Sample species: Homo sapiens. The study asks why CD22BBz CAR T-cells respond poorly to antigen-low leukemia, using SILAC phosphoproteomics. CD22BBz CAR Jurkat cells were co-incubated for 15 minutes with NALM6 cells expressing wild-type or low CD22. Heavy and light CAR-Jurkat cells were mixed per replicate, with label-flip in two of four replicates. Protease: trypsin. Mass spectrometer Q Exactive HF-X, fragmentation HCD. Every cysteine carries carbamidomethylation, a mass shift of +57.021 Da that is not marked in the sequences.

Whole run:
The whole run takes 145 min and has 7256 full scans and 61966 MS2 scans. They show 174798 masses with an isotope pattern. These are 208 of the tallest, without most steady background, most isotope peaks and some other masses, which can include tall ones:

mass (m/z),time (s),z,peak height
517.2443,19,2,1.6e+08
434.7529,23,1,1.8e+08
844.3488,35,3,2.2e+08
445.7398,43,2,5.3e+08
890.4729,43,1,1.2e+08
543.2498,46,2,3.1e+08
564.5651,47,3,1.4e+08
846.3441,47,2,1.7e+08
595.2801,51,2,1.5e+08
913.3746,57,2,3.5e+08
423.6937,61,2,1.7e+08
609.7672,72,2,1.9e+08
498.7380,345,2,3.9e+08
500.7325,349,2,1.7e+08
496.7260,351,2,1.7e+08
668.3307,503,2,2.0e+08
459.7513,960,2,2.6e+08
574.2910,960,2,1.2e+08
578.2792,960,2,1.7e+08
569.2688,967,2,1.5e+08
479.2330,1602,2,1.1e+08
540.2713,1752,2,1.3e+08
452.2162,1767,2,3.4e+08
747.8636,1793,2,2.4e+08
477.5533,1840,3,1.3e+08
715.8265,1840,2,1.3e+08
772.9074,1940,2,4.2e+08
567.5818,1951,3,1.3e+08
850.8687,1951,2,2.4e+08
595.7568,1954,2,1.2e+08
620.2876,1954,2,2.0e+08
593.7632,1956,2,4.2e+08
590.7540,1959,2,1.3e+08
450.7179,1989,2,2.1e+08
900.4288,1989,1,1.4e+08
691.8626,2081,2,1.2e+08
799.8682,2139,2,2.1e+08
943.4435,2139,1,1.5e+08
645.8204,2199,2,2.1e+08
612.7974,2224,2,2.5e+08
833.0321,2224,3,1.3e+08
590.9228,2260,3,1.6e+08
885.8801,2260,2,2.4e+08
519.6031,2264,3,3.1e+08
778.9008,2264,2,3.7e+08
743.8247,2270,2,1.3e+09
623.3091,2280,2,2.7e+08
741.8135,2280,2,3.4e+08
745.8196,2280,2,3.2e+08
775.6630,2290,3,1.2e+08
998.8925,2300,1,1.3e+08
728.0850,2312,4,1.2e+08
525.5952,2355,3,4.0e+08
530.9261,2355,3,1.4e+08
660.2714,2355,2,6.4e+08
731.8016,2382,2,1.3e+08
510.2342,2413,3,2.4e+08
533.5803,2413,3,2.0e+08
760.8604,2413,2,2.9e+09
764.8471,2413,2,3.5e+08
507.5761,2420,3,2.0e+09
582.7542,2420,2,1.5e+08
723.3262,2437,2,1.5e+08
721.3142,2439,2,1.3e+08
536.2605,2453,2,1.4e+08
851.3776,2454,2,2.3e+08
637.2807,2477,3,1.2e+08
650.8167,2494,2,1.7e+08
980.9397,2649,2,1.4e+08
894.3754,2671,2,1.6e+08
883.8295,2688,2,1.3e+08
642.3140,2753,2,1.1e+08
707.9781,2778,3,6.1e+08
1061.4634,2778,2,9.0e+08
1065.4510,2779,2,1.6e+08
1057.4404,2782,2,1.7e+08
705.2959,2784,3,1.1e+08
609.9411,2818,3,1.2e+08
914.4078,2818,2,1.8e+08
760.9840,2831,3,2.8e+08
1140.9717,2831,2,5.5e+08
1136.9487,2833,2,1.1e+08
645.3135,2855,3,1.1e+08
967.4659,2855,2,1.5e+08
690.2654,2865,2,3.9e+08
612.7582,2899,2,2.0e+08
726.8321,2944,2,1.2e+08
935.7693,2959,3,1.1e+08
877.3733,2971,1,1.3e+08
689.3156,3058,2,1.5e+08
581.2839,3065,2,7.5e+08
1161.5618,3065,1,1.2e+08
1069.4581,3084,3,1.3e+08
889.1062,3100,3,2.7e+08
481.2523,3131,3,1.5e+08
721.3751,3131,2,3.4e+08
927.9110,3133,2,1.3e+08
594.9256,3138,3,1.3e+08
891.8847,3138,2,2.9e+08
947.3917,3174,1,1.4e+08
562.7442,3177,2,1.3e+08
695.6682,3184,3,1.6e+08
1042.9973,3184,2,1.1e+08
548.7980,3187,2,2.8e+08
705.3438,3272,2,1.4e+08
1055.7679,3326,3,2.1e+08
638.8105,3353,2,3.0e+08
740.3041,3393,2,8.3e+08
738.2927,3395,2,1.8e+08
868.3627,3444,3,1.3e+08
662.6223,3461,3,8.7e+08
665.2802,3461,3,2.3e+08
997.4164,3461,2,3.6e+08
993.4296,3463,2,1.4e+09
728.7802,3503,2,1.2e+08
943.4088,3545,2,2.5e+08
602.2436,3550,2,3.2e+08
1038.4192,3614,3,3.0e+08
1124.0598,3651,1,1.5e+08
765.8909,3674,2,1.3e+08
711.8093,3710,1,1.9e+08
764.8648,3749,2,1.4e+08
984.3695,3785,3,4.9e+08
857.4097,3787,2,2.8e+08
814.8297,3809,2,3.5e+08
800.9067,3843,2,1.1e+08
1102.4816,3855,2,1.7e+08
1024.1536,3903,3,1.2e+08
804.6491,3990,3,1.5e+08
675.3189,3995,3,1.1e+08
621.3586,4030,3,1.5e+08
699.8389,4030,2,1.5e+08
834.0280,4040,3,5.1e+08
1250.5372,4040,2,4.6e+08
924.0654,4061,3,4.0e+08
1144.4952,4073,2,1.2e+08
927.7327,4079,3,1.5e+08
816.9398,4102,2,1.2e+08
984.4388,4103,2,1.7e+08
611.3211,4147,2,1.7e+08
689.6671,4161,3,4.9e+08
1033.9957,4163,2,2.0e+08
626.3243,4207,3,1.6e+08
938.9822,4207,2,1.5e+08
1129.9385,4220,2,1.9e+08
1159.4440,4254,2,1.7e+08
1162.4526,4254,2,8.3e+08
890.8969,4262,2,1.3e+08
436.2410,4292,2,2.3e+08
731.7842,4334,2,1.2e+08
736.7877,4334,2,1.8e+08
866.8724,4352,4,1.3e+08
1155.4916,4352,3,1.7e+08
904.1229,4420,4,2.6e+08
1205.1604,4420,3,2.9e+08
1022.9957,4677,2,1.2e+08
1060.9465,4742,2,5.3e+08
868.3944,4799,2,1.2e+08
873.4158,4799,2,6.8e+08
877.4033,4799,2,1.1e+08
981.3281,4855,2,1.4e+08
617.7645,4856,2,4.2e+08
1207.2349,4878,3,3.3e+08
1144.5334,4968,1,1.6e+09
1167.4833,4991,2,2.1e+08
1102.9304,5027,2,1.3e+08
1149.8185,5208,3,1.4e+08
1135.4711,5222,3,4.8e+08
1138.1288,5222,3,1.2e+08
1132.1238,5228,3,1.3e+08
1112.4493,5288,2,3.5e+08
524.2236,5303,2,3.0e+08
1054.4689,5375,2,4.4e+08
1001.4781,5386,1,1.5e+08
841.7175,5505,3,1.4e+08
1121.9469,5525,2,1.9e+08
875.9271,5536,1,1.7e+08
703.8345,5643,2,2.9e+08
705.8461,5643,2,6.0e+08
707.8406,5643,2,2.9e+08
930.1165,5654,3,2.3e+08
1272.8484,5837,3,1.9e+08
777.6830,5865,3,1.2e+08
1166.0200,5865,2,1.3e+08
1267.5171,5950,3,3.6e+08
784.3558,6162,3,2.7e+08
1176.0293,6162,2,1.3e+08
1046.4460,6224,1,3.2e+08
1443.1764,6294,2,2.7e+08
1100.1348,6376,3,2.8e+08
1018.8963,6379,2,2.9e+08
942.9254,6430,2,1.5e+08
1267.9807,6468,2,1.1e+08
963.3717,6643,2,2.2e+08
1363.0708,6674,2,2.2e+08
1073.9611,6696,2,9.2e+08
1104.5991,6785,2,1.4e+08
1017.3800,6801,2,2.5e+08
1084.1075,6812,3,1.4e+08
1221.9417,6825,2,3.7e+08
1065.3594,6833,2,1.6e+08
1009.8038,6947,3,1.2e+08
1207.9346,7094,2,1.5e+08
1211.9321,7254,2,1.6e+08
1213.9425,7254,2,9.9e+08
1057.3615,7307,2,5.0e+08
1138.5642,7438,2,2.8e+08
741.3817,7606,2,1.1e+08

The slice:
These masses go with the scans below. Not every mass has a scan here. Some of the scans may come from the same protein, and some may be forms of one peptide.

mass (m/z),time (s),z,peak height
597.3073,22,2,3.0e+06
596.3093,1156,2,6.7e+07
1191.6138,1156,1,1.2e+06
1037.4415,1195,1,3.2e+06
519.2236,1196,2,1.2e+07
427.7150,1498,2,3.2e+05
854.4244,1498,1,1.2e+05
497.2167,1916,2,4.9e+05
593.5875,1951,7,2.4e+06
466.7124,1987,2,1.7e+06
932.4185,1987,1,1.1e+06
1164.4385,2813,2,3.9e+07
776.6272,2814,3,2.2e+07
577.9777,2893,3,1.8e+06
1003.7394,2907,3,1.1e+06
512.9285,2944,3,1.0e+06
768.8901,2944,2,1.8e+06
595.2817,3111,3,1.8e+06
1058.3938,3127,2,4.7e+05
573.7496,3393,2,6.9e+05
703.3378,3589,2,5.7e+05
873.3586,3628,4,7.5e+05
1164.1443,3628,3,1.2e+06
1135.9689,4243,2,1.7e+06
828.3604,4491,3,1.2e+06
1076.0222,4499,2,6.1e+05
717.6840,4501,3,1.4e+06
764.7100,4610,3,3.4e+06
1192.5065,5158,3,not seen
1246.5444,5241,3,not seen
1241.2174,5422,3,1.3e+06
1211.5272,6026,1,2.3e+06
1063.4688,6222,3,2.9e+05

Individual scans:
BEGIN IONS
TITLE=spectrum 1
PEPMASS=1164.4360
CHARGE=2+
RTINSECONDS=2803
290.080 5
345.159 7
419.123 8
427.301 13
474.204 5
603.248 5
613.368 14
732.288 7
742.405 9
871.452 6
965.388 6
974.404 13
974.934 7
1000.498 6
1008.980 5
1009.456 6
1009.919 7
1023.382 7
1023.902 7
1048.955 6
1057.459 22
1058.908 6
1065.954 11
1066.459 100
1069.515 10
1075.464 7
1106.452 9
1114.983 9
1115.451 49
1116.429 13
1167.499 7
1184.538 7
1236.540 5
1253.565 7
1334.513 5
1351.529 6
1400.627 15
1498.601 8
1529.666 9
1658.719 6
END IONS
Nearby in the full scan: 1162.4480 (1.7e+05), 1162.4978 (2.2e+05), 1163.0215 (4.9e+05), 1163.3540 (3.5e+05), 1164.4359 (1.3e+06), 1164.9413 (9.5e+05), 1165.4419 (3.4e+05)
Peak annotations:
y4: 427.301
y6 +GE: 613.368
y7 +E: 742.405
y8 +E: 871.452
y9 +E: 1000.498
y10 +S[+79.9663]: 1167.499
b3 +IAC: 345.159
b4 +E: 474.204
b5 +E: 603.248
b6 +E: 732.288
y10-H3PO4: 1069.515
y11-H3PO4: 1184.538
y12-H3PO4: 1351.529
y13-H3PO4: 1498.601
y17-H3PO4++: 1023.382
y18-H3PO4++: 1058.908
precursor-H3PO4++: 1115.451
internal CEE: 419.123
Top hit: IACEEEFS[+79.9663]DS[+79.9663]EEEGEGGR[+6.0201]K[+4.0251] (confidence 0.99)
Source protein: Histone deacetylase 1 (HDAC1, Q13547)

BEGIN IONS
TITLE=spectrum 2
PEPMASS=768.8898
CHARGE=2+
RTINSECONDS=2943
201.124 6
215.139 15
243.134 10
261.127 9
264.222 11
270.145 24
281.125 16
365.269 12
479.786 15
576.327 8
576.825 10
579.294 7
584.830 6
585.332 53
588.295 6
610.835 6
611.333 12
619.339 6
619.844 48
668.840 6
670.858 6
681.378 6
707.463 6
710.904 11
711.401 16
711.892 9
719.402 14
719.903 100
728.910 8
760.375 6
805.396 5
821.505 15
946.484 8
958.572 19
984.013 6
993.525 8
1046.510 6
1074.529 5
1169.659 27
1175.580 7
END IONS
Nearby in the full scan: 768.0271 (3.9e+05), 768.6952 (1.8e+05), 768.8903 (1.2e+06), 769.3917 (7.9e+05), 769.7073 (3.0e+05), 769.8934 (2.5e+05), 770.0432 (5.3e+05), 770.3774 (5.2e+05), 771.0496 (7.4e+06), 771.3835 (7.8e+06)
Peak annotations:
y2 +LK[+4.0251]: 264.222
y3 +T: 365.269
y6 +TLQ: 707.463
y7 +N: 821.505
y8 +H: 958.572
y8++: 479.786
y10 +PN: 1169.659
y10++: 585.332
y11++ +S[+79.9663]: 668.840
b2 +SL: 201.124
y10-H2O++: 576.327
y10-NH3++: 576.825
y11-H3PO4++: 619.844
b3-H3PO4: 270.145
b9-H3PO4: 946.484
b10-H3PO4: 1074.529
b11-H3PO4: 1175.580
b11-H3PO4++: 588.295
precursor-H3PO4++: 719.903
precursor-NH3++: 760.375
internal TL: 215.139
Top hit: SLS[+79.9663]PNHNTLQTLK[+4.0251] (confidence 0.99)
Source protein: E3 ubiquitin-protein ligase MYCBP2 (MYCBP2, O75592)

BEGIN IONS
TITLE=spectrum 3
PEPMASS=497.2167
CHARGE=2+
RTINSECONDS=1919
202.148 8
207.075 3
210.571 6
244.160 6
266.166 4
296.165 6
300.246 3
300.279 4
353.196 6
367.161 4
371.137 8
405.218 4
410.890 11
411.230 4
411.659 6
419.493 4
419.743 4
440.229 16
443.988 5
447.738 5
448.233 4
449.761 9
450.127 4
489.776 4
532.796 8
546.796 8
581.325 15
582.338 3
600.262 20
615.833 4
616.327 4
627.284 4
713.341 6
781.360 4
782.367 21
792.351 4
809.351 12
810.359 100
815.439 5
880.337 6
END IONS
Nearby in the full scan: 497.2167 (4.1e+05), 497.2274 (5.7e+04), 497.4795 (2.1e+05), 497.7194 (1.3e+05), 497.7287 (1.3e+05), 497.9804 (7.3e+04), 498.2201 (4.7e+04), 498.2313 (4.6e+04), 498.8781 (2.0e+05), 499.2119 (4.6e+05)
Peak annotations:
y2 +DK[+4.0251]: 266.166
y3 +S: 353.196
y4 +S: 440.229
y5 +C: 600.262
y6 +I: 713.341
y7 +S[+79.9663]: 880.337
y7-H3PO4: 782.367
precursor-H3PO4++: 448.233
internal CSSD: 450.127
Top hit: IS[+79.9663]ICSSDK[+4.0251] (confidence 0.99)
Source protein: Histone deacetylase 1 (HDAC1, Q13547)

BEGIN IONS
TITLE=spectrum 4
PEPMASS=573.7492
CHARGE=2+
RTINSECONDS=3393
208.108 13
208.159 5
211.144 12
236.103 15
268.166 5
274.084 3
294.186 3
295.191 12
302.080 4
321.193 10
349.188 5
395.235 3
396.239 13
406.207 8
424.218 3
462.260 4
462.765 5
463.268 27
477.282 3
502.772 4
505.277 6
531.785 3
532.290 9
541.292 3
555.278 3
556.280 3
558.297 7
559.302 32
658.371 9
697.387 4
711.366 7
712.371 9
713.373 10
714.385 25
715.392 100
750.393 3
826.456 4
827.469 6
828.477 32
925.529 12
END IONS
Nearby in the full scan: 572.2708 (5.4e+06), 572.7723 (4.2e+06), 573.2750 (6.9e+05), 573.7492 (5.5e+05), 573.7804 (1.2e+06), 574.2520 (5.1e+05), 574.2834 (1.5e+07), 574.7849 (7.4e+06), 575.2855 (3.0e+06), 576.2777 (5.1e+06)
Peak annotations: no ion series assigned
Top hit: no peptide assigned

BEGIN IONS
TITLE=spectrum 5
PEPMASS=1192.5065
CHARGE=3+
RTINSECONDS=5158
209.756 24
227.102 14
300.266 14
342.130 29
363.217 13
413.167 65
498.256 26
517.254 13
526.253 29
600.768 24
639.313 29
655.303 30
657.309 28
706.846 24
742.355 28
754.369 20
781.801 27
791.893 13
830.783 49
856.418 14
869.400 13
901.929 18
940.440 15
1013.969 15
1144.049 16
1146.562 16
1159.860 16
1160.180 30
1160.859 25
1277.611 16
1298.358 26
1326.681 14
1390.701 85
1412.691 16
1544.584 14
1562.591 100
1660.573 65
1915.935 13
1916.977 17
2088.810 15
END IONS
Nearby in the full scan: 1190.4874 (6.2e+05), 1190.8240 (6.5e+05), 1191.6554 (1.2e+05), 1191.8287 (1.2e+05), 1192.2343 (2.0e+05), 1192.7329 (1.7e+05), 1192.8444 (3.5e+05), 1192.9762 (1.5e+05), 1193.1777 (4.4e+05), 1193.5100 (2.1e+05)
Peak annotations:
y3 +PDK[+4.0251]: 363.217
y14: 1660.573
y14++: 830.783
b12: 1277.611
b12++: 639.313
b13 +I: 1390.701
b17++: 901.929
b18 +I: 1915.935
y14-H3PO4: 1562.591
y14-H3PO4++: 781.801
precursor-H3PO4+++: 1159.860
internal PE: 227.102
internal PED: 342.130
internal PEDA: 413.167
internal PEDAI: 526.253
Top hit: MLPHAPGVQM[+15.9949]QAIPEDAIPEES[+79.9663]GDEDEDDPDK[+4.0251] (confidence 0.50) or M[+15.9949]LPHAPGVQMQAIPEDAIPEES[+79.9663]GDEDEDDPDK[+4.0251] (confidence 0.10)
Source protein: Histone deacetylase 1 (HDAC1, Q13547), if the peptide is right

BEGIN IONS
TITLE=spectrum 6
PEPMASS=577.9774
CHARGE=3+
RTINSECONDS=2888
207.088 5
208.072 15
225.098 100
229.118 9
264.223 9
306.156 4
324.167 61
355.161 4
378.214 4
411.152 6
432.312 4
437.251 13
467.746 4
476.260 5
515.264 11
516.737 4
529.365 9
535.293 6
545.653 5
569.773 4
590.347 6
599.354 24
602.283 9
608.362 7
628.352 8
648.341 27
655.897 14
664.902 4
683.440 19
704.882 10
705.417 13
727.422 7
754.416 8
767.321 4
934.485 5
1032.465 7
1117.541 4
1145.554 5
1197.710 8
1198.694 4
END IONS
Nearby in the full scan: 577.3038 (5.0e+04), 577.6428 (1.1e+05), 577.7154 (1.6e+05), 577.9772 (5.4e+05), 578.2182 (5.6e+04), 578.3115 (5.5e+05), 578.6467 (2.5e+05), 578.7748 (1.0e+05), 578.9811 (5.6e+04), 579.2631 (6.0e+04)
Peak annotations:
y2 +LK[+4.0251]: 264.223
y4 +PA: 432.312
y5 +P: 529.365
y7 +PG: 683.440
y10++ +GR[+6.0201]S[+79.9663]: 535.293
y12++ +PE: 648.341
y13++ +L: 704.882
y14++ +V: 754.416
b2 +SH: 225.098
b3 +V: 324.167
b4 +L: 437.251
b11++: 602.283
y12-H3PO4++: 599.354
y13-H3PO4++: 655.897
b2-H2O: 207.088
b3-H2O: 306.156
b9-NH3: 1032.465
b9-H3PO4++: 476.260
b9-NH3++: 516.737
Top hit: SHVLPEGR[+6.0201]S[+79.9663]PGPPALK[+4.0251] (confidence 0.99)
Source protein: Interferon regulatory factor 2-binding protein 1 (IRF2BP1, Q8IU81)

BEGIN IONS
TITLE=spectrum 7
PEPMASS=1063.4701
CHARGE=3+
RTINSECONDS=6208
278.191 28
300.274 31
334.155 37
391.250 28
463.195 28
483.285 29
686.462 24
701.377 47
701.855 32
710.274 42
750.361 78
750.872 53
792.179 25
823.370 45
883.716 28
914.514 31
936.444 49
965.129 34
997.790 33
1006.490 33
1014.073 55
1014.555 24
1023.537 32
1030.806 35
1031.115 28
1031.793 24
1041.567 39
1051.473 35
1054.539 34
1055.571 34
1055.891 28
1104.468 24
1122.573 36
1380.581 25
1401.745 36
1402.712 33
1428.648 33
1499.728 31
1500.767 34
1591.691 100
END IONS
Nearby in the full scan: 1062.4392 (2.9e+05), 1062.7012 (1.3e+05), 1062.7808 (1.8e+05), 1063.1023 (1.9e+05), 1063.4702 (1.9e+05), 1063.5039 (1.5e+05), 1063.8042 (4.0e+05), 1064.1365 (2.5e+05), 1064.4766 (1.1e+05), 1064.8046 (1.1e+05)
Peak annotations:
y4: 483.285
y9: 1041.567
y13: 1499.728
y13++: 750.361
b6: 710.274
b7 +L: 823.370
b8 +L: 936.444
b9 +D: 1051.473
y13-H3PO4: 1401.745
y13-H3PO4++: 701.377
b14-H3PO4: 1591.691
b24-NH3++: 1380.581
precursor-H3PO4+++: 1030.806
Top hit: HEDEQALLDQNS[+79.9663]QTPPPS[+79.9663]PFSVQAFNK[+4.0251] (confidence 0.70) or HEDEQALLDQNSQT[+79.9663]PPPS[+79.9663]PFSVQAFNK[+4.0251] (confidence 0.15)
Source protein: E3 ubiquitin-protein ligase MYCBP2 (MYCBP2, O75592)

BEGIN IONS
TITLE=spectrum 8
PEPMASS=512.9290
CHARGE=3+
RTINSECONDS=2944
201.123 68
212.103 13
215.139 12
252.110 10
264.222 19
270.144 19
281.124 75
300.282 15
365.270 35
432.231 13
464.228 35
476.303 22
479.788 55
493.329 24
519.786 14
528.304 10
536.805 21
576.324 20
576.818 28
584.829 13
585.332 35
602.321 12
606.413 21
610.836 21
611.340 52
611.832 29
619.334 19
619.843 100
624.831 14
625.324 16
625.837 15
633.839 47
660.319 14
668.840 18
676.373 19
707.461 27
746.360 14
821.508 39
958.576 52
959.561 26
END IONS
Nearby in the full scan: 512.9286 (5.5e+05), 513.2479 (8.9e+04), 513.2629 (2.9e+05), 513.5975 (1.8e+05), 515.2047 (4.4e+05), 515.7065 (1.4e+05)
The same neutral mass as scan 2, at another charge and at about the same time. The peaks in common include that scan's y2, y3, y6, y7, y8, y8++, y10++ and y11++.
Peak annotations:
y2 +LK[+4.0251]: 264.222
y3 +T: 365.270
y4 +Q: 493.329
y5 +L: 606.413
y6 +T: 707.461
y7 +N: 821.508
y8 +H: 958.576
y8++: 479.788
y9++ +N: 536.805
y10++ +P: 585.332
y11++ +S[+79.9663]: 668.840
b2 +SL: 201.123
y4-NH3: 476.303
y10-H2O++: 576.324
y10-NH3++: 576.818
y11-H3PO4++: 619.843
y11-NH3++: 660.319
b3-H3PO4: 270.144
internal PN: 212.103
internal TL: 215.139
internal NH: 252.110
Top hit: SLS[+79.9663]PNHNTLQTLK[+4.0251] (confidence 0.99)
Source protein: E3 ubiquitin-protein ligase MYCBP2 (MYCBP2, O75592)

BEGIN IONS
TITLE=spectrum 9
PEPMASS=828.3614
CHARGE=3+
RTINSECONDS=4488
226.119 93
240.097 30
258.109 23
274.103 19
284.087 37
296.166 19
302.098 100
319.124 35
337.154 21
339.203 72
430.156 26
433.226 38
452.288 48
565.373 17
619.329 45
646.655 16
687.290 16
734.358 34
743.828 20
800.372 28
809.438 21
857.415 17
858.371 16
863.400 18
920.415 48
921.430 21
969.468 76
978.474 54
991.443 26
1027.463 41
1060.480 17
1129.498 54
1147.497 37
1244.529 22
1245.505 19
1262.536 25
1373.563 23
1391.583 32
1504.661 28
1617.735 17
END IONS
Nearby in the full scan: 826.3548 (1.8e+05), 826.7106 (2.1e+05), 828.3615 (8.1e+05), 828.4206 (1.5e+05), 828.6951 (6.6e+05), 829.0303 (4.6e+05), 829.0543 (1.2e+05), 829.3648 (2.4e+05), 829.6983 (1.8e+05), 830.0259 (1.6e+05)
Peak annotations:
y2 +DR[+6.0201]: 296.166
y3 +H: 433.226
y5 +SV: 619.329
y6 +D: 734.358
y7 +E: 863.400
y8 +G: 920.415
y9 +A: 991.443
y11 +SS[+79.9663]: 1245.505
y15++: 858.371
y18++ +PQI: 1027.463
b3 +DGE: 302.098
b4 +Q: 430.156
y10-H3PO4: 1060.480
y11-H3PO4: 1147.497
y12-H3PO4: 1262.536
y13-H3PO4: 1391.583
y14-H3PO4: 1504.661
y15-H3PO4: 1617.735
y18-H3PO4++: 978.474
b3-H2O: 284.087
a3: 274.103
internal QP: 226.119
internal EQ-H2O: 240.097
internal EQ: 258.109
internal PQI: 339.203
internal PQIL: 452.288
internal PQILL: 565.373
Top hit: DGEQPQILLEDSS[+79.9663]AGEDSVHDR[+6.0201] (confidence 0.90) or DGEQPQILLEDS[+79.9663]SAGEDSVHDR[+6.0201] (confidence 0.10)
Source protein: Ubiquitin carboxyl-terminal hydrolase 47 (USP47, Q96K76)

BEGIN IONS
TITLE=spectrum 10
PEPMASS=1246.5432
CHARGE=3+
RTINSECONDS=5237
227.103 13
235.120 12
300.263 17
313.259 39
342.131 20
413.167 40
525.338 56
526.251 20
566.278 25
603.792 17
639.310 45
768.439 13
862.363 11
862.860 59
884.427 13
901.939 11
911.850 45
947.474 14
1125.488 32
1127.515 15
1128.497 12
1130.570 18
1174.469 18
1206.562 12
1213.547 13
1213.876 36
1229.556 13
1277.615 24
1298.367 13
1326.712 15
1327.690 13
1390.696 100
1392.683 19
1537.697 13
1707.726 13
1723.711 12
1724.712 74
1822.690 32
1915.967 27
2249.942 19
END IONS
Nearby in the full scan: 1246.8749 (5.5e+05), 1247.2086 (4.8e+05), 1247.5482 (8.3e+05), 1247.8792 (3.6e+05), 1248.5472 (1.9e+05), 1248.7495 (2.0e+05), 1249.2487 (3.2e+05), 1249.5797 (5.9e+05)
Peak annotations:
y2 +K[+4.0251]R[+6.0201]: 313.259
y4 +PD: 525.338
y7 +EDD: 884.427
y9 +ED: 1128.497
y15: 1822.690
y15++: 911.850
y20++: 1174.469
b5: 566.278
b9: 947.474
b11 +MQ: 1206.562
b11++: 603.792
b12 +A: 1277.615
b12++: 639.310
b13 +I: 1390.696
b17++: 901.939
y15-H3PO4: 1724.712
y15-H3PO4++: 862.860
y20-H3PO4: 2249.942
y20-H3PO4++: 1125.488
y28-H3PO4++: 1537.697
b21-NH3++: 1127.515
precursor-H3PO4+++: 1213.876
internal PE: 227.103
internal PH: 235.120
internal PED: 342.131
internal PEDA: 413.167
internal PEDAI: 526.251
Top hit: M[+15.9949]LPHAPGVQMQAIPEDAIPEES[+79.9663]GDEDEDDPDK[+4.0251]R[+6.0201] (confidence 0.90)
Source protein: Histone deacetylase 1 (HDAC1, Q13547)

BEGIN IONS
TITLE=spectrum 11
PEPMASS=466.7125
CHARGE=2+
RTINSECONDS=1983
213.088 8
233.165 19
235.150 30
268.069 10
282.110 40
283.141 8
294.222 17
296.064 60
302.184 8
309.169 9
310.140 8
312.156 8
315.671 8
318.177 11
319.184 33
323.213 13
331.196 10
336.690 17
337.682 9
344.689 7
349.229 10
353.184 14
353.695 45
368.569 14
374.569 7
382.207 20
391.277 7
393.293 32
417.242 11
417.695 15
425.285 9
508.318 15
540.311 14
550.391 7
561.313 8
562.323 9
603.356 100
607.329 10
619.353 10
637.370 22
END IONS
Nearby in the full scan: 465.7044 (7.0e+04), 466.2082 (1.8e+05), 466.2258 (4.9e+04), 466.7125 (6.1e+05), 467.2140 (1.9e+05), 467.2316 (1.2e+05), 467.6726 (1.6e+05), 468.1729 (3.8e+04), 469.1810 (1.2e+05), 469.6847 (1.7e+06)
Peak annotations:
y2 +LR[+6.0201]: 294.222
y3 +V: 393.293
y5 +DE: 637.370
y5++: 319.184
b2 +S[+79.9663]Q: 296.064
y5-H2O: 619.353
a2: 268.069
Top hit: S[+79.9663]QDEVLR[+6.0201] (confidence 0.85)
Source protein: CWF19-like protein 2 (CWF19L2, Q2TBE0)

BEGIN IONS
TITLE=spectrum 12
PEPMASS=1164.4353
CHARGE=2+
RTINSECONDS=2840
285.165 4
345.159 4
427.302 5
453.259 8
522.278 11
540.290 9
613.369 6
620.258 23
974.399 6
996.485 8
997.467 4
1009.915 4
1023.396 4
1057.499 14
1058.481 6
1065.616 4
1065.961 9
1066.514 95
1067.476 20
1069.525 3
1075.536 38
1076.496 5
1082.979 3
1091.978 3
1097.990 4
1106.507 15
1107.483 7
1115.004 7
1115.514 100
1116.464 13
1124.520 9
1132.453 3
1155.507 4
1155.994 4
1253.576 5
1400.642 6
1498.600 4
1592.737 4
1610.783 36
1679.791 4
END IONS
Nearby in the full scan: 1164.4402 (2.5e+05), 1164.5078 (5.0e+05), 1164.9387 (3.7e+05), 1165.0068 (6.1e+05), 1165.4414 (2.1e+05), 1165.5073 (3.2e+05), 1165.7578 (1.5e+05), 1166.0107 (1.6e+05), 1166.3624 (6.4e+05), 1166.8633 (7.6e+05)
The same precursor as scan 1. Recurring here: scan 1's b3, y4 and y6.
Peak annotations:
y4: 427.302
y6 +GE: 613.369
b3 +IAC: 345.159
y10-H3PO4: 1069.525
y13-H3PO4: 1498.600
y17-H3PO4++: 1023.396
Top hit: IACEEEFS[+79.9663]DS[+79.9663]EEEGEGGR[+6.0201]K[+4.0251] (confidence 0.90)
Source protein: Histone deacetylase 1 (HDAC1, Q13547)

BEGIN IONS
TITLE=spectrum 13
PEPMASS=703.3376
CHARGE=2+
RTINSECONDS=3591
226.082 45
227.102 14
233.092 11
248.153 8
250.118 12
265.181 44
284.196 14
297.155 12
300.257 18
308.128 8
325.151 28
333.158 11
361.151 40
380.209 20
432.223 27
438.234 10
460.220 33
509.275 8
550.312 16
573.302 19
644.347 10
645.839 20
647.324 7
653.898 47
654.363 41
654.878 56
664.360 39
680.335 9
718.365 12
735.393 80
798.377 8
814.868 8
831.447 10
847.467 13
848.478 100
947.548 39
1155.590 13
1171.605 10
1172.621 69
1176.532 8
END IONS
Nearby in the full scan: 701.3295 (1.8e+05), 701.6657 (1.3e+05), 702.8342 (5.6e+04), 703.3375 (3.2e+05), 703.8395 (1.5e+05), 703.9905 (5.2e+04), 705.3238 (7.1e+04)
Peak annotations:
y2 +NK[+4.0251]: 265.181
y3 +D: 380.209
y5 +GL: 550.312
y6 +N: 664.360
y7 +A: 735.393
y8 +L: 848.478
y9 +V: 947.548
y2-NH3: 248.153
y6-NH3: 647.324
y7-NH3: 718.365
y8-NH3: 831.447
b2-H3PO4: 233.092
b3-H3PO4: 361.151
b4-H3PO4: 460.220
b5-H3PO4: 573.302
b6-H3PO4: 644.347
internal VLA: 284.196
Top hit: YS[+79.9663]QVLANGLDNK[+4.0251] (confidence 0.99)
Source protein: Small ribosomal subunit protein uS13 (RPS18, P62269)

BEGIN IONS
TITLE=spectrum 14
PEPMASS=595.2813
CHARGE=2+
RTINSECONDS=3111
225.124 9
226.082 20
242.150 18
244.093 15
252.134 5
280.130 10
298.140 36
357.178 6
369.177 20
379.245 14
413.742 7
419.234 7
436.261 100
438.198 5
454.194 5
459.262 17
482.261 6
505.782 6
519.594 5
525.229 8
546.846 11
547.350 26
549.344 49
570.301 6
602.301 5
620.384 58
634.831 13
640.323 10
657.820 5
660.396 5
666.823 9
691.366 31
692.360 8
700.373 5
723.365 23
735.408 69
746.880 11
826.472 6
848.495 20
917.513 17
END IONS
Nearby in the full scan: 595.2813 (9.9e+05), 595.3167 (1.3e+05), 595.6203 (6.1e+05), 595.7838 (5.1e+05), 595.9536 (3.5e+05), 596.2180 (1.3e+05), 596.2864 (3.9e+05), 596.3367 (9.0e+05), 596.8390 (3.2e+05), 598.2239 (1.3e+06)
Peak annotations:
y3 +PTR[+6.0201]: 379.245
y4 +G: 436.261
y5 +L: 549.344
y6 +A: 620.384
y7 +D: 735.408
y8 +L: 848.495
y4-NH3: 419.234
y9-H3PO4: 917.513
y9-H3PO4++: 459.262
b3-H3PO4: 244.093
b4-H3PO4: 357.178
internal ALG: 242.150
Top hit: SSS[+79.9663]LDALGPTR[+6.0201] (confidence 0.90)
Source protein: Uncharacterized protein C1orf198 (C1orf198, Q9H425)

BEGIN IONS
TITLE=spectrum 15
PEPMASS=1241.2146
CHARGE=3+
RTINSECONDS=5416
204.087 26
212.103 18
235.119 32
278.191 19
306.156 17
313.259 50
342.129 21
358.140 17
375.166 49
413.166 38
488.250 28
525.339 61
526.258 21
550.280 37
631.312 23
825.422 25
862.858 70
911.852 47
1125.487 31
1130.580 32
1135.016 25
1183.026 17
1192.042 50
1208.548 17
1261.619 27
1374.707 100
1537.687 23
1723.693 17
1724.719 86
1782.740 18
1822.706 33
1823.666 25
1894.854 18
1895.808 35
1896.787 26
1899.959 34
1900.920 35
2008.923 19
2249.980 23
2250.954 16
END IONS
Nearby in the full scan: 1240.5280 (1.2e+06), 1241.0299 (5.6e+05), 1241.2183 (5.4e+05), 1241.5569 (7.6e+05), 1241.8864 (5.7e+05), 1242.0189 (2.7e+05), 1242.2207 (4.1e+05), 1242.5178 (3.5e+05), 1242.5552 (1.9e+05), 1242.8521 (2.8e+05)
Compared with scan 10, this peptide measures about 15.99 Da lighter. The peaks in common include scan 10's y2, y4, y15 and y15++. Shifted by that mass, divided by the ion's charge: scan 10's b5 to 550.280, b12 to 1261.619, b12++ to 631.312, b13 to 1374.707.
Peak annotations:
y2 +K[+4.0251]R[+6.0201]: 313.259
y4 +PD: 525.339
y15: 1822.706
y15++: 911.852
b5: 550.280
b12: 1261.619
b12++: 631.312
b13 +I: 1374.707
b18: 1899.959
y15-H3PO4: 1724.719
y15-H3PO4++: 862.858
y20-H3PO4: 2249.980
y20-H3PO4++: 1125.487
y28-H3PO4++: 1537.687
precursor-H3PO4+++: 1208.548
internal PH: 235.119
internal PHA: 306.156
internal PED: 342.129
internal PEDA: 413.166
Top hit: MLPHAPGVQMQAIPEDAIPEES[+79.9663]GDEDEDDPDK[+4.0251]R[+6.0201] (confidence 0.60)
Source protein: Histone deacetylase 1 (HDAC1, Q13547), if the peptide is right

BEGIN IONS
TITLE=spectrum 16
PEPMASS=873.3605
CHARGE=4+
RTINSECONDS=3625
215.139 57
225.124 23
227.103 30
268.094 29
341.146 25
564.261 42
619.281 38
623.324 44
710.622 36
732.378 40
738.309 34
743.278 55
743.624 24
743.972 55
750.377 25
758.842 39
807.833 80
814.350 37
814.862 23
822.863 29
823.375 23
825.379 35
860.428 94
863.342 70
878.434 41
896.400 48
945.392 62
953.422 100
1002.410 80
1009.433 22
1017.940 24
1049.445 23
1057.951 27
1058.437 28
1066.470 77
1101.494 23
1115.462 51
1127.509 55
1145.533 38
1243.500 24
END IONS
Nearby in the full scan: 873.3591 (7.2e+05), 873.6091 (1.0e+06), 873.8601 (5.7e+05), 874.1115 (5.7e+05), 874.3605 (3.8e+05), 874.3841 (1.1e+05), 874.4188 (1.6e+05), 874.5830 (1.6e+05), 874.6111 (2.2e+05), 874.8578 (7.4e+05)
Peak annotations:
y5: 623.324
y7 +SD: 825.379
y13++: 807.833
y15++ +FQ: 945.392
y16++ +N: 1002.410
y18++ +PE: 1115.462
y18+++: 743.972
b6: 750.377
b7 +Q: 878.434
y9-H3PO4: 1009.433
y13-H3PO4++: 758.842
y14-H3PO4++: 822.863
y14-NH3++: 863.342
y15-H3PO4++: 896.400
y16-H3PO4++: 953.422
y17-H3PO4++: 1017.940
y17-NH3++: 1058.437
y18-H3PO4++: 1066.470
b2-H2O: 225.124
b5-H2O: 619.281
b6-H2O: 732.378
b7-H2O: 860.428
b10-H2O: 1243.500
a2: 215.139
internal PE: 227.103
internal PEN: 341.146
Top hit: ELEQHIQTS[+79.9663]DPENFQSEER[+6.0201]S[+79.9663]DSDVNNDR[+6.0201] (confidence 0.55) or ELEQHIQT[+79.9663]SDPENFQSEER[+6.0201]S[+79.9663]DSDVNNDR[+6.0201] (confidence 0.20) or ELEQHIQTS[+79.9663]DPENFQS[+79.9663]EER[+6.0201]SDSDVNNDR[+6.0201] (confidence 0.10)
Source protein: Ubiquitin carboxyl-terminal hydrolase 47 (USP47, Q96K76)

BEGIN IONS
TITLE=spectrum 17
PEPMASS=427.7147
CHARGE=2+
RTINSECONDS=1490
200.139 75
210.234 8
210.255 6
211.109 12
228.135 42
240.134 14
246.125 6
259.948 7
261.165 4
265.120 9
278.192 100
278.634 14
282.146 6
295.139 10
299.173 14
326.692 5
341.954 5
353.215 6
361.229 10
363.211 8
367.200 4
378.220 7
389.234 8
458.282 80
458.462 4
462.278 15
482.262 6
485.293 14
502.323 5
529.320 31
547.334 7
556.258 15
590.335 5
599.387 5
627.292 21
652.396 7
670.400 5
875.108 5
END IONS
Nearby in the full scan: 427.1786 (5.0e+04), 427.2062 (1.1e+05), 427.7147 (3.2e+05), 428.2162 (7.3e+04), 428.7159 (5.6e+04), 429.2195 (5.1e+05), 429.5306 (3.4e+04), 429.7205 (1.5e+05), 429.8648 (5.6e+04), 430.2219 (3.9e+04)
Peak annotations:
y2 +PR[+6.0201]: 278.192
y4 +PT[+79.9663]: 556.258
y4++: 278.634
y5 +A: 627.292
b2 +NL: 228.135
b3 +A: 299.173
y2-NH3: 261.165
y3-H3PO4: 361.229
y4-H3PO4: 458.282
y5-H3PO4: 529.320
b2-NH3: 211.109
b3-NH3: 282.146
a2: 200.139
Top hit: NLAPT[+79.9663]PR[+6.0201] (confidence 0.99)
Source protein: Interferon regulatory factor 2-binding protein 1 (IRF2BP1, Q8IU81)

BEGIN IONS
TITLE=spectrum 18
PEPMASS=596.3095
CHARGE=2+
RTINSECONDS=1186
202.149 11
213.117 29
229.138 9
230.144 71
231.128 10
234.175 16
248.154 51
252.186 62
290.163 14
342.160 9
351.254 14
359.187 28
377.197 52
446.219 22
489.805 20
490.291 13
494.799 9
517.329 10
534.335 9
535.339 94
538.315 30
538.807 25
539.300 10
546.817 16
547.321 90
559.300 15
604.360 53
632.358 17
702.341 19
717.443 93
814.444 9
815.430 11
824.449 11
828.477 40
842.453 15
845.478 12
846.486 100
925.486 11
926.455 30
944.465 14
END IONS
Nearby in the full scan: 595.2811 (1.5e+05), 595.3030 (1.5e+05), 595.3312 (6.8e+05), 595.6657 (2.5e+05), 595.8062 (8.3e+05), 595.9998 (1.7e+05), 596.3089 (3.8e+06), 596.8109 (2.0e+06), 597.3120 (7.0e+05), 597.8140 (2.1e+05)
Peak annotations:
y2 +TK[+4.0251]: 252.186
y3 +V: 351.254
y5 +PS: 535.339
y6 +S[+79.9663]: 702.341
y7 +I: 815.430
y8 +E: 944.465
b2 +DK[+4.0251]: 248.154
b3 +E: 377.197
y2-H2O: 234.175
y5-H2O: 517.329
y6-H3PO4: 604.360
y7-H3PO4: 717.443
y8-H3PO4: 846.486
y8-H2O: 926.455
y9-H3PO4++: 489.805
b2-H2O: 230.144
b2-NH3: 231.128
b3-H2O: 359.187
b5-H3PO4: 559.300
b8-H3PO4: 842.453
precursor-H3PO4++: 547.321
Top hit: DK[+4.0251]EIS[+79.9663]PSVTK[+4.0251] (confidence 0.99)
Source protein: RING1 and YY1-binding protein (RYBP, Q8N488)

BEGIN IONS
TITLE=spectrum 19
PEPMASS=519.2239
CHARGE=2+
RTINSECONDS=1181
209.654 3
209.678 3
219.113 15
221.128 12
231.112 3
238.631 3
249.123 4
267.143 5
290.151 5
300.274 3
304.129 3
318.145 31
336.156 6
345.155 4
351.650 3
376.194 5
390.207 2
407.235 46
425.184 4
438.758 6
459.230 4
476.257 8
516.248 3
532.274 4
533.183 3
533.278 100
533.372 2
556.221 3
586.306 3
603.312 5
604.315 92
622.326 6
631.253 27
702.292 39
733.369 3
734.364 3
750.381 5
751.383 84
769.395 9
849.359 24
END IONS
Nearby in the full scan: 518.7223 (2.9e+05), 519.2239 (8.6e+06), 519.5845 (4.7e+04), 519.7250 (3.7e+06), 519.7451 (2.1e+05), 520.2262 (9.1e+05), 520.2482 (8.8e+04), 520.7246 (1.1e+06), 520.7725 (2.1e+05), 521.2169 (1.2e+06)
Peak annotations:
y3 +PER[+6.0201]: 407.235
y5 +GS[+79.9663]: 631.253
y6 +A: 702.292
y6++: 351.650
y7 +F: 849.359
y7++: 425.184
b3 +STF: 336.156
y3-NH3: 390.207
y4-H3PO4: 476.257
y4-H2O: 556.221
y4-H3PO4++: 238.631
y5-H3PO4: 533.278
y5-H3PO4++: 267.143
y6-H3PO4: 604.315
y7-H3PO4: 751.383
y7-H3PO4++: 376.194
b3-H2O: 318.145
internal FA: 219.113
internal TF-CO: 221.128
internal TF-H2O: 231.112
internal TF: 249.123
Top hit: STFAGS[+79.9663]PER[+6.0201] (confidence 0.99)
Source protein: CWF19-like protein 2 (CWF19L2, Q2TBE0)

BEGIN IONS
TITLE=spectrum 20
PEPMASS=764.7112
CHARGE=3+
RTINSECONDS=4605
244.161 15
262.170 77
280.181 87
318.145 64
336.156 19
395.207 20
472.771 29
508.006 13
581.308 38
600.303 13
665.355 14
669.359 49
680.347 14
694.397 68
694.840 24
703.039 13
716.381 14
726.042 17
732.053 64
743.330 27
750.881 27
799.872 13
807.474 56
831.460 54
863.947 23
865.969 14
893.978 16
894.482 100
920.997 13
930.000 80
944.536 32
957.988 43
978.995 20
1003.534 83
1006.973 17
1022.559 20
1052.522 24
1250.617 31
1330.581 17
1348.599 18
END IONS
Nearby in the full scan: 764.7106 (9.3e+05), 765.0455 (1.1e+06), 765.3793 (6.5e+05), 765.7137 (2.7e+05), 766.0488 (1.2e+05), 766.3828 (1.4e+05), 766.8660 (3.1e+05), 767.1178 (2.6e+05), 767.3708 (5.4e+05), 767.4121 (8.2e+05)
Relative to scan 19, this peptide measures about 1254.68 Da heavier. The peaks in common include that scan's b3. Shifted by that mass, divided by the ion's charge: scan 19's y6++ to 978.995 (y17++ here), y7++ to 1052.522 (y18++ here).
Peak annotations:
y2 +EK[+4.0251]: 280.181
y3 +D: 395.207
y5 +SV: 581.308
y6 +L: 694.397
y7 +I: 807.474
y8 +H: 944.536
y8++: 472.771
y14++: 831.460
y17++ +AGS[+79.9663]: 978.995
y18++ +F: 1052.522
b3 +STF: 336.156
b12: 1348.599
b13++ +H: 743.330
b14++ +I: 799.872
b18++: 1006.973
y2-H2O: 262.170
y15-H3PO4++: 865.969
y16-H3PO4++: 894.482
y17-H3PO4++: 930.000
y18-H3PO4++: 1003.534
b3-H2O: 318.145
b12-H3PO4: 1250.617
b12-H2O: 1330.581
b14-H3PO4++: 750.881
b18-H3PO4++: 957.988
precursor-H3PO4+++: 732.053
Top hit: STFAGS[+79.9663]PER[+6.0201]ESIHILSVDEK[+4.0251] (confidence 0.99)
Source protein: CWF19-like protein 2 (CWF19L2, Q2TBE0)

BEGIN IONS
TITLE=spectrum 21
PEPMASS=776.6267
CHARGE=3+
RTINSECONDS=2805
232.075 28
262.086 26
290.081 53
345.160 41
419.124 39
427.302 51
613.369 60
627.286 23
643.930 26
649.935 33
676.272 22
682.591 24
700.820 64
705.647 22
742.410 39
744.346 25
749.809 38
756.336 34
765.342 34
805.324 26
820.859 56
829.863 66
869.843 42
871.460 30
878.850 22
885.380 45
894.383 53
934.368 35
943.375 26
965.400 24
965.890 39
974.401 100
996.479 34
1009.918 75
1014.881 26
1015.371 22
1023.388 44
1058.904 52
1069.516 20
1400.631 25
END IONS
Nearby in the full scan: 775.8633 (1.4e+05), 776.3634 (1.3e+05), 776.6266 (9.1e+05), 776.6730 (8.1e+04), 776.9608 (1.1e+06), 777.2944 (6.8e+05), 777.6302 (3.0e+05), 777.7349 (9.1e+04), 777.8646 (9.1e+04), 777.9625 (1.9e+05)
Same neutral mass as scan 1, at another charge and at about the same time. The peaks in common include scan 1's b3, y4, y6, y7 and y8.
Peak annotations:
y4: 427.302
y6 +GE: 613.369
y7 +E: 742.410
y8 +E: 871.460
b3 +IAC: 345.160
y10-H3PO4: 1069.516
y12-H3PO4++: 676.272
y13-H3PO4++: 749.809
y15-H3PO4++: 878.850
y16-H3PO4++: 943.375
y17-H3PO4++: 1023.388
y18-H3PO4++: 1058.904
internal CEE: 419.124
Top hit: IACEEEFS[+79.9663]DS[+79.9663]EEEGEGGR[+6.0201]K[+4.0251] (confidence 0.99)
Source protein: Histone deacetylase 1 (HDAC1, Q13547)

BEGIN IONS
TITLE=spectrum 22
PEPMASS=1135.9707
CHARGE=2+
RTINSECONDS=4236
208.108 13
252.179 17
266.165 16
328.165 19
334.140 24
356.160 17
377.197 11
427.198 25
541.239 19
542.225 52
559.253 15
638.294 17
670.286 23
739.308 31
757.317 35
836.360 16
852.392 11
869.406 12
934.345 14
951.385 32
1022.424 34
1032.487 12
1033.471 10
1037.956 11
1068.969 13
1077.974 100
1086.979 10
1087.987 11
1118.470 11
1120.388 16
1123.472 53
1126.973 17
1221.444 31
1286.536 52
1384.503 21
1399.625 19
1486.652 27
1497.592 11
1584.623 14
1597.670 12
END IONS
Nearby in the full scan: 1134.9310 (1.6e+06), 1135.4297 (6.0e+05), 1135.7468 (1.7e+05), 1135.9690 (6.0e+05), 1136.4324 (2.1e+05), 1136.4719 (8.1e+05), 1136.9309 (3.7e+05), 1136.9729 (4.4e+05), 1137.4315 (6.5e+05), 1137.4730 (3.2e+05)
Peak annotations:
y2 +DK[+4.0251]: 266.165
y5 +NEE: 638.294
y7 +S[+79.9663]E: 934.345
y9 +AD: 1120.388
y10 +T: 1221.444
y11 +Y: 1384.503
y12 +L: 1497.592
y13 +S: 1584.623
b5: 559.253
y3-H2O: 377.197
y7-H3PO4: 836.360
y8-H3PO4: 951.385
y9-H3PO4: 1022.424
y10-H3PO4: 1123.472
y11-H3PO4: 1286.536
y12-H3PO4: 1399.625
y13-H3PO4: 1486.652
b2-H2O: 208.108
b3-NH3: 356.160
b4-NH3: 427.198
b5-H2O: 541.239
b5-NH3: 542.225
b6-NH3: 670.286
b7-NH3: 757.317
b8-H2O: 869.406
b9-H2O: 1032.487
b9-NH3: 1033.471
precursor-H3PO4++: 1086.979
precursor-H2O++: 1126.973
internal FAD: 334.140
Top hit: QPFADQSLYTADS[+79.9663]ENEEDK[+4.0251] (confidence 0.99)
Source protein: Lysine-specific demethylase 7A (KDM7A, Q6ZMT4)

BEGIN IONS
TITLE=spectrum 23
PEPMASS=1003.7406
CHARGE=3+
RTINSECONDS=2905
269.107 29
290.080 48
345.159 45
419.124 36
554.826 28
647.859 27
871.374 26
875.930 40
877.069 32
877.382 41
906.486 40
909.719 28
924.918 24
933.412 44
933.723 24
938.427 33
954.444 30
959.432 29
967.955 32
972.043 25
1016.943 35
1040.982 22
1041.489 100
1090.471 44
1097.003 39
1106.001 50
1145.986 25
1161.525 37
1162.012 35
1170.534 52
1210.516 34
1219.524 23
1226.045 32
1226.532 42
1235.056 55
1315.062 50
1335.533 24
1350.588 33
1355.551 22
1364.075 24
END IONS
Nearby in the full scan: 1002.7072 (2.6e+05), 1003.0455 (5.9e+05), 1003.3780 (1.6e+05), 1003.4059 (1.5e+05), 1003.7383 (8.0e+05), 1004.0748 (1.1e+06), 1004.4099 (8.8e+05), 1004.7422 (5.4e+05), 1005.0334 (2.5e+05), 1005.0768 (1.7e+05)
Peak annotations:
y10++: 554.826
y12++ +GE: 647.859
y16++: 924.918
b3 +IAC: 345.159
y16-H3PO4++: 875.930
y18-H3PO4++: 1016.943
y19-H3PO4++: 1090.471
y21-H3PO4++: 1219.524
y23-H3PO4++: 1364.075
internal CEE: 419.124
Top hit: IACEEEFS[+79.9663]DS[+79.9663]EEEGEGGR[+6.0201]K[+4.0251]NSSNFK[+4.0251] (confidence 0.85)
Source protein: Histone deacetylase 1 (HDAC1, Q13547)

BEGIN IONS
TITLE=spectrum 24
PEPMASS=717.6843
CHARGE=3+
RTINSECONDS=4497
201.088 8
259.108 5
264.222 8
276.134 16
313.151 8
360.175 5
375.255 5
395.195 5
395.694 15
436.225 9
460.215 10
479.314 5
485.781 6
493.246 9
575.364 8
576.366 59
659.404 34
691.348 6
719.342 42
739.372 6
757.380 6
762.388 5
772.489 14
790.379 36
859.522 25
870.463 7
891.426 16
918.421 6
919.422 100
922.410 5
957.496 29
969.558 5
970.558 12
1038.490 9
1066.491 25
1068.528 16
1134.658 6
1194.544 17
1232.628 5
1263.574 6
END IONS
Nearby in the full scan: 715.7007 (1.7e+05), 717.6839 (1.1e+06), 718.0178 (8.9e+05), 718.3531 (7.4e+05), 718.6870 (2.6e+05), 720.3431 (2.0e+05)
Peak annotations:
y2 +IK[+4.0251]: 264.222
y4 +SQ: 479.314
y5 +P: 576.366
y6 +T[+79.9663]: 757.380
y7 +L: 870.463
y8 +S: 957.496
y10 +FQ: 1232.628
b4: 436.225
b5 +G: 493.246
b7 +PE: 719.342
b7++: 360.175
b8 +A: 790.379
b8++: 395.694
b9 +E: 919.422
b9++: 460.215
b10 +F: 1066.491
b11 +Q: 1194.544
y3-NH3: 375.255
y6-H3PO4: 659.404
y6-H2O: 739.372
y7-H3PO4: 772.489
y8-H3PO4: 859.522
y9-NH3: 1068.528
b12-H2O: 1263.574
a7: 691.348
a8: 762.388
a9: 891.426
a10: 1038.490
internal EA: 201.088
internal FQ: 276.134
internal PSQ: 313.151
Top hit: SR[+6.0201]GEGPEAEFQSLT[+79.9663]PSQIK[+4.0251] (confidence 0.99)
Source protein: Uncharacterized protein C1orf198 (C1orf198, Q9H425)

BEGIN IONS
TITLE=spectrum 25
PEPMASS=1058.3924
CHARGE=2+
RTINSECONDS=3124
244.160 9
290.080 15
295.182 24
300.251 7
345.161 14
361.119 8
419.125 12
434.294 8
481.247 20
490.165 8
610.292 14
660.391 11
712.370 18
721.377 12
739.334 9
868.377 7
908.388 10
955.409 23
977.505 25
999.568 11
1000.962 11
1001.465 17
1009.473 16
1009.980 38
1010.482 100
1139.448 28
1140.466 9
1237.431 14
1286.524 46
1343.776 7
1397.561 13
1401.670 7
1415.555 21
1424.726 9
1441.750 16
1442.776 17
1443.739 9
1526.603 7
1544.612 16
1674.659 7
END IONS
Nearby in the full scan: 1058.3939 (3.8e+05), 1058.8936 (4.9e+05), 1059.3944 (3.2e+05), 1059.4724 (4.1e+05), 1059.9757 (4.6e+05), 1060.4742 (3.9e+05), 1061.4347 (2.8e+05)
Peak annotations:
y3 +GGR[+6.0201]: 295.182
y5 +GE: 481.247
y6 +E: 610.292
y7 +E: 739.334
y8 +E: 868.377
y9 +S: 955.409
y11 +S[+79.9663]D: 1237.431
b3 +IAC: 345.161
y11-H3PO4: 1139.448
y12-H3PO4: 1286.524
y13-H3PO4: 1415.555
y14-H3PO4: 1544.612
internal ACE: 361.119
internal CEE: 419.125
internal ACEE: 490.165
Top hit: IACEEEFS[+79.9663]DSEEEGEGGR[+6.0201] (confidence 0.98)
Source protein: Histone deacetylase 1 (HDAC1, Q13547)

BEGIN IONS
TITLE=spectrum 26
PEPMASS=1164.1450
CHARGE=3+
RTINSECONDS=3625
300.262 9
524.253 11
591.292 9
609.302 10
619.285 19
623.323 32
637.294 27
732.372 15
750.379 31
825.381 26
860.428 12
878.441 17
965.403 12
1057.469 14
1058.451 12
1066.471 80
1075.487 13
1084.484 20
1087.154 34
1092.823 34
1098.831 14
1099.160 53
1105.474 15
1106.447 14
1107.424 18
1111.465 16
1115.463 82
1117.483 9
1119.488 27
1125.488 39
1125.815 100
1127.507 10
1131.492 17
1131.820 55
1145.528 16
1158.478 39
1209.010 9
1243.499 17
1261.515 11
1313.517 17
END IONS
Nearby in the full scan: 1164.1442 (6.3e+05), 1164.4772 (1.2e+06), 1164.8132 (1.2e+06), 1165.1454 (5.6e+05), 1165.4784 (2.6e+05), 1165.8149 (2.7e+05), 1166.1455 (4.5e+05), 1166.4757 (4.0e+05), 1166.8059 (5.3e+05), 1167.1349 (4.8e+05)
Peak annotations:
y4: 524.253
y5 +V: 623.323
y7 +SD: 825.381
y9 +S[+79.9663]D: 1107.424
y18++: 1115.463
b5: 637.294
b6 +I: 750.379
b7 +Q: 878.441
b10 +T[+79.9663]SD: 1261.515
b18++: 1111.465
y18-H3PO4++: 1066.471
y18-H2O++: 1106.447
b5-H2O: 619.285
b6-H2O: 732.372
b7-H2O: 860.428
b10-H2O: 1243.499
a5: 609.302
precursor-H3PO4+++: 1131.492
precursor-NH3+++: 1158.478
precursor-H3PO4+++ isotope: 1131.820
Top hit: ELEQHIQT[+79.9663]SDPENFQSEER[+6.0201]S[+79.9663]DSDVNNDR[+6.0201] (confidence 0.30) or ELEQHIQTS[+79.9663]DPENFQSEER[+6.0201]S[+79.9663]DSDVNNDR[+6.0201] (confidence 0.25) or ELEQHIQT[+79.9663]SDPENFQS[+79.9663]EER[+6.0201]SDSDVNNDR[+6.0201] (confidence 0.20) or ELEQHIQTS[+79.9663]DPENFQS[+79.9663]EER[+6.0201]SDSDVNNDR[+6.0201] (confidence 0.15)
Source protein: Ubiquitin carboxyl-terminal hydrolase 47 (USP47, Q96K76)

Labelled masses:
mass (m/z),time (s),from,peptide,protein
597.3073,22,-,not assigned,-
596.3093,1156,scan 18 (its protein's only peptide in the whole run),DK[+4.0251]EIS[+79.9663]PSVTK[+4.0251],RYBP (rests on one peptide)
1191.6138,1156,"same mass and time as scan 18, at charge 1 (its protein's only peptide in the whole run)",DK[+4.0251]EIS[+79.9663]PSVTK[+4.0251],RYBP (rests on one peptide)
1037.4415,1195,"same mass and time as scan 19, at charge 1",STFAGS[+79.9663]PER[+6.0201],CWF19L2
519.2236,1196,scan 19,STFAGS[+79.9663]PER[+6.0201],CWF19L2
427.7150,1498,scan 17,NLAPT[+79.9663]PR[+6.0201],IRF2BP1
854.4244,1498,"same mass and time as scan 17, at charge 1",NLAPT[+79.9663]PR[+6.0201],IRF2BP1
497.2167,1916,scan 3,IS[+79.9663]ICSSDK[+4.0251],HDAC1
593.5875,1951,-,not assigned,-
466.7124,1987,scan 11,S[+79.9663]QDEVLR[+6.0201],CWF19L2
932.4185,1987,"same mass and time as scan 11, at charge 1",S[+79.9663]QDEVLR[+6.0201],CWF19L2
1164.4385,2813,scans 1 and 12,IACEEEFS[+79.9663]DS[+79.9663]EEEGEGGR[+6.0201]K[+4.0251],HDAC1
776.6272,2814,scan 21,IACEEEFS[+79.9663]DS[+79.9663]EEEGEGGR[+6.0201]K[+4.0251],HDAC1
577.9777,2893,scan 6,SHVLPEGR[+6.0201]S[+79.9663]PGPPALK[+4.0251],IRF2BP1
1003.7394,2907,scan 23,IACEEEFS[+79.9663]DS[+79.9663]EEEGEGGR[+6.0201]K[+4.0251]NSSNFK[+4.0251],HDAC1
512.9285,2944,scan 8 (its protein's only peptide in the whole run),SLS[+79.9663]PNHNTLQTLK[+4.0251],MYCBP2 (rests on one peptide)
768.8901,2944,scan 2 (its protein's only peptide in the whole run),SLS[+79.9663]PNHNTLQTLK[+4.0251],MYCBP2 (rests on one peptide)
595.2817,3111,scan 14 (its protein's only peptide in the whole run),SSS[+79.9663]LDALGPTR[+6.0201],C1orf198 (rests on one peptide)
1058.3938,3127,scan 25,IACEEEFS[+79.9663]DSEEEGEGGR[+6.0201],HDAC1
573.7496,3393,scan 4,not assigned,-
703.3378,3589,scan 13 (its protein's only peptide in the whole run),YS[+79.9663]QVLANGLDNK[+4.0251],RPS18 (rests on one peptide)
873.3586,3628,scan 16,ELEQHIQTS[+79.9663]DPENFQSEER[+6.0201]S[+79.9663]DSDVNNDR[+6.0201] (site uncertain),USP47
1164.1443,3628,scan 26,ELEQHIQT[+79.9663]SDPENFQSEER[+6.0201]S[+79.9663]DSDVNNDR[+6.0201] (site uncertain),USP47
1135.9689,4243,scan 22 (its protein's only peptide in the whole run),QPFADQSLYTADS[+79.9663]ENEEDK[+4.0251],KDM7A (rests on one peptide)
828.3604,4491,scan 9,DGEQPQILLEDSS[+79.9663]AGEDSVHDR[+6.0201] (site uncertain),USP47
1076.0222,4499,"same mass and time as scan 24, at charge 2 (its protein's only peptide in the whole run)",SR[+6.0201]GEGPEAEFQSLT[+79.9663]PSQIK[+4.0251],C1orf198 (rests on one peptide)
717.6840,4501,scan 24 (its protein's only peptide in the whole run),SR[+6.0201]GEGPEAEFQSLT[+79.9663]PSQIK[+4.0251],C1orf198 (rests on one peptide)
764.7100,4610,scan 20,STFAGS[+79.9663]PER[+6.0201]ESIHILSVDEK[+4.0251],CWF19L2
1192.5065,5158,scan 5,MLPHAPGVQM[+15.9949]QAIPEDAIPEES[+79.9663]GDEDEDDPDK[+4.0251] (uncertain),"HDAC1, if the peptide is right"
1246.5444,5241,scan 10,M[+15.9949]LPHAPGVQMQAIPEDAIPEES[+79.9663]GDEDEDDPDK[+4.0251]R[+6.0201],HDAC1
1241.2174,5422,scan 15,MLPHAPGVQMQAIPEDAIPEES[+79.9663]GDEDEDDPDK[+4.0251]R[+6.0201] (uncertain),"HDAC1, if the peptide is right"
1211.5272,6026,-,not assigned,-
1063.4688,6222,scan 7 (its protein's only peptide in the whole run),HEDEQALLDQNS[+79.9663]QTPPPS[+79.9663]PFSVQAFNK[+4.0251] (site uncertain),MYCBP2 (rests on one peptide)

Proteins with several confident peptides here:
- Scans 1, 3, 10, 12, 21, 23 and 25: 5 peptides of Histone deacetylase 1 (HDAC1, Q13547). These scans cover residues 372-412 and 414-438 of its 482 residues. Scans 5 and 15 may belong here too.
- Scans 2, 7 and 8: 2 peptides of E3 ubiquitin-protein ligase MYCBP2 (MYCBP2, O75592). These scans cover residues 2670-2696 and 2787-2799 of its 4678 residues.
- Scans 6 and 17: 2 peptides of Interferon regulatory factor 2-binding protein 1 (IRF2BP1, Q8IU81). These scans cover residues 58-73 and 373-379 of its 584 residues.
- Scans 9, 16 and 26: 2 peptides of Ubiquitin carboxyl-terminal hydrolase 47 (USP47, Q96K76). These scans cover residues 131-152 and 925-952 of its 1375 residues.
- Scans 11, 19 and 20: 3 peptides of CWF19-like protein 2 (CWF19L2, Q2TBE0). These scans cover residues 454-460 and 474-493 of its 894 residues.
- Scans 14 and 24: 2 peptides of Uncharacterized protein C1orf198 (C1orf198, Q9H425). These scans cover residues 173-183 and 198-216 of its 327 residues.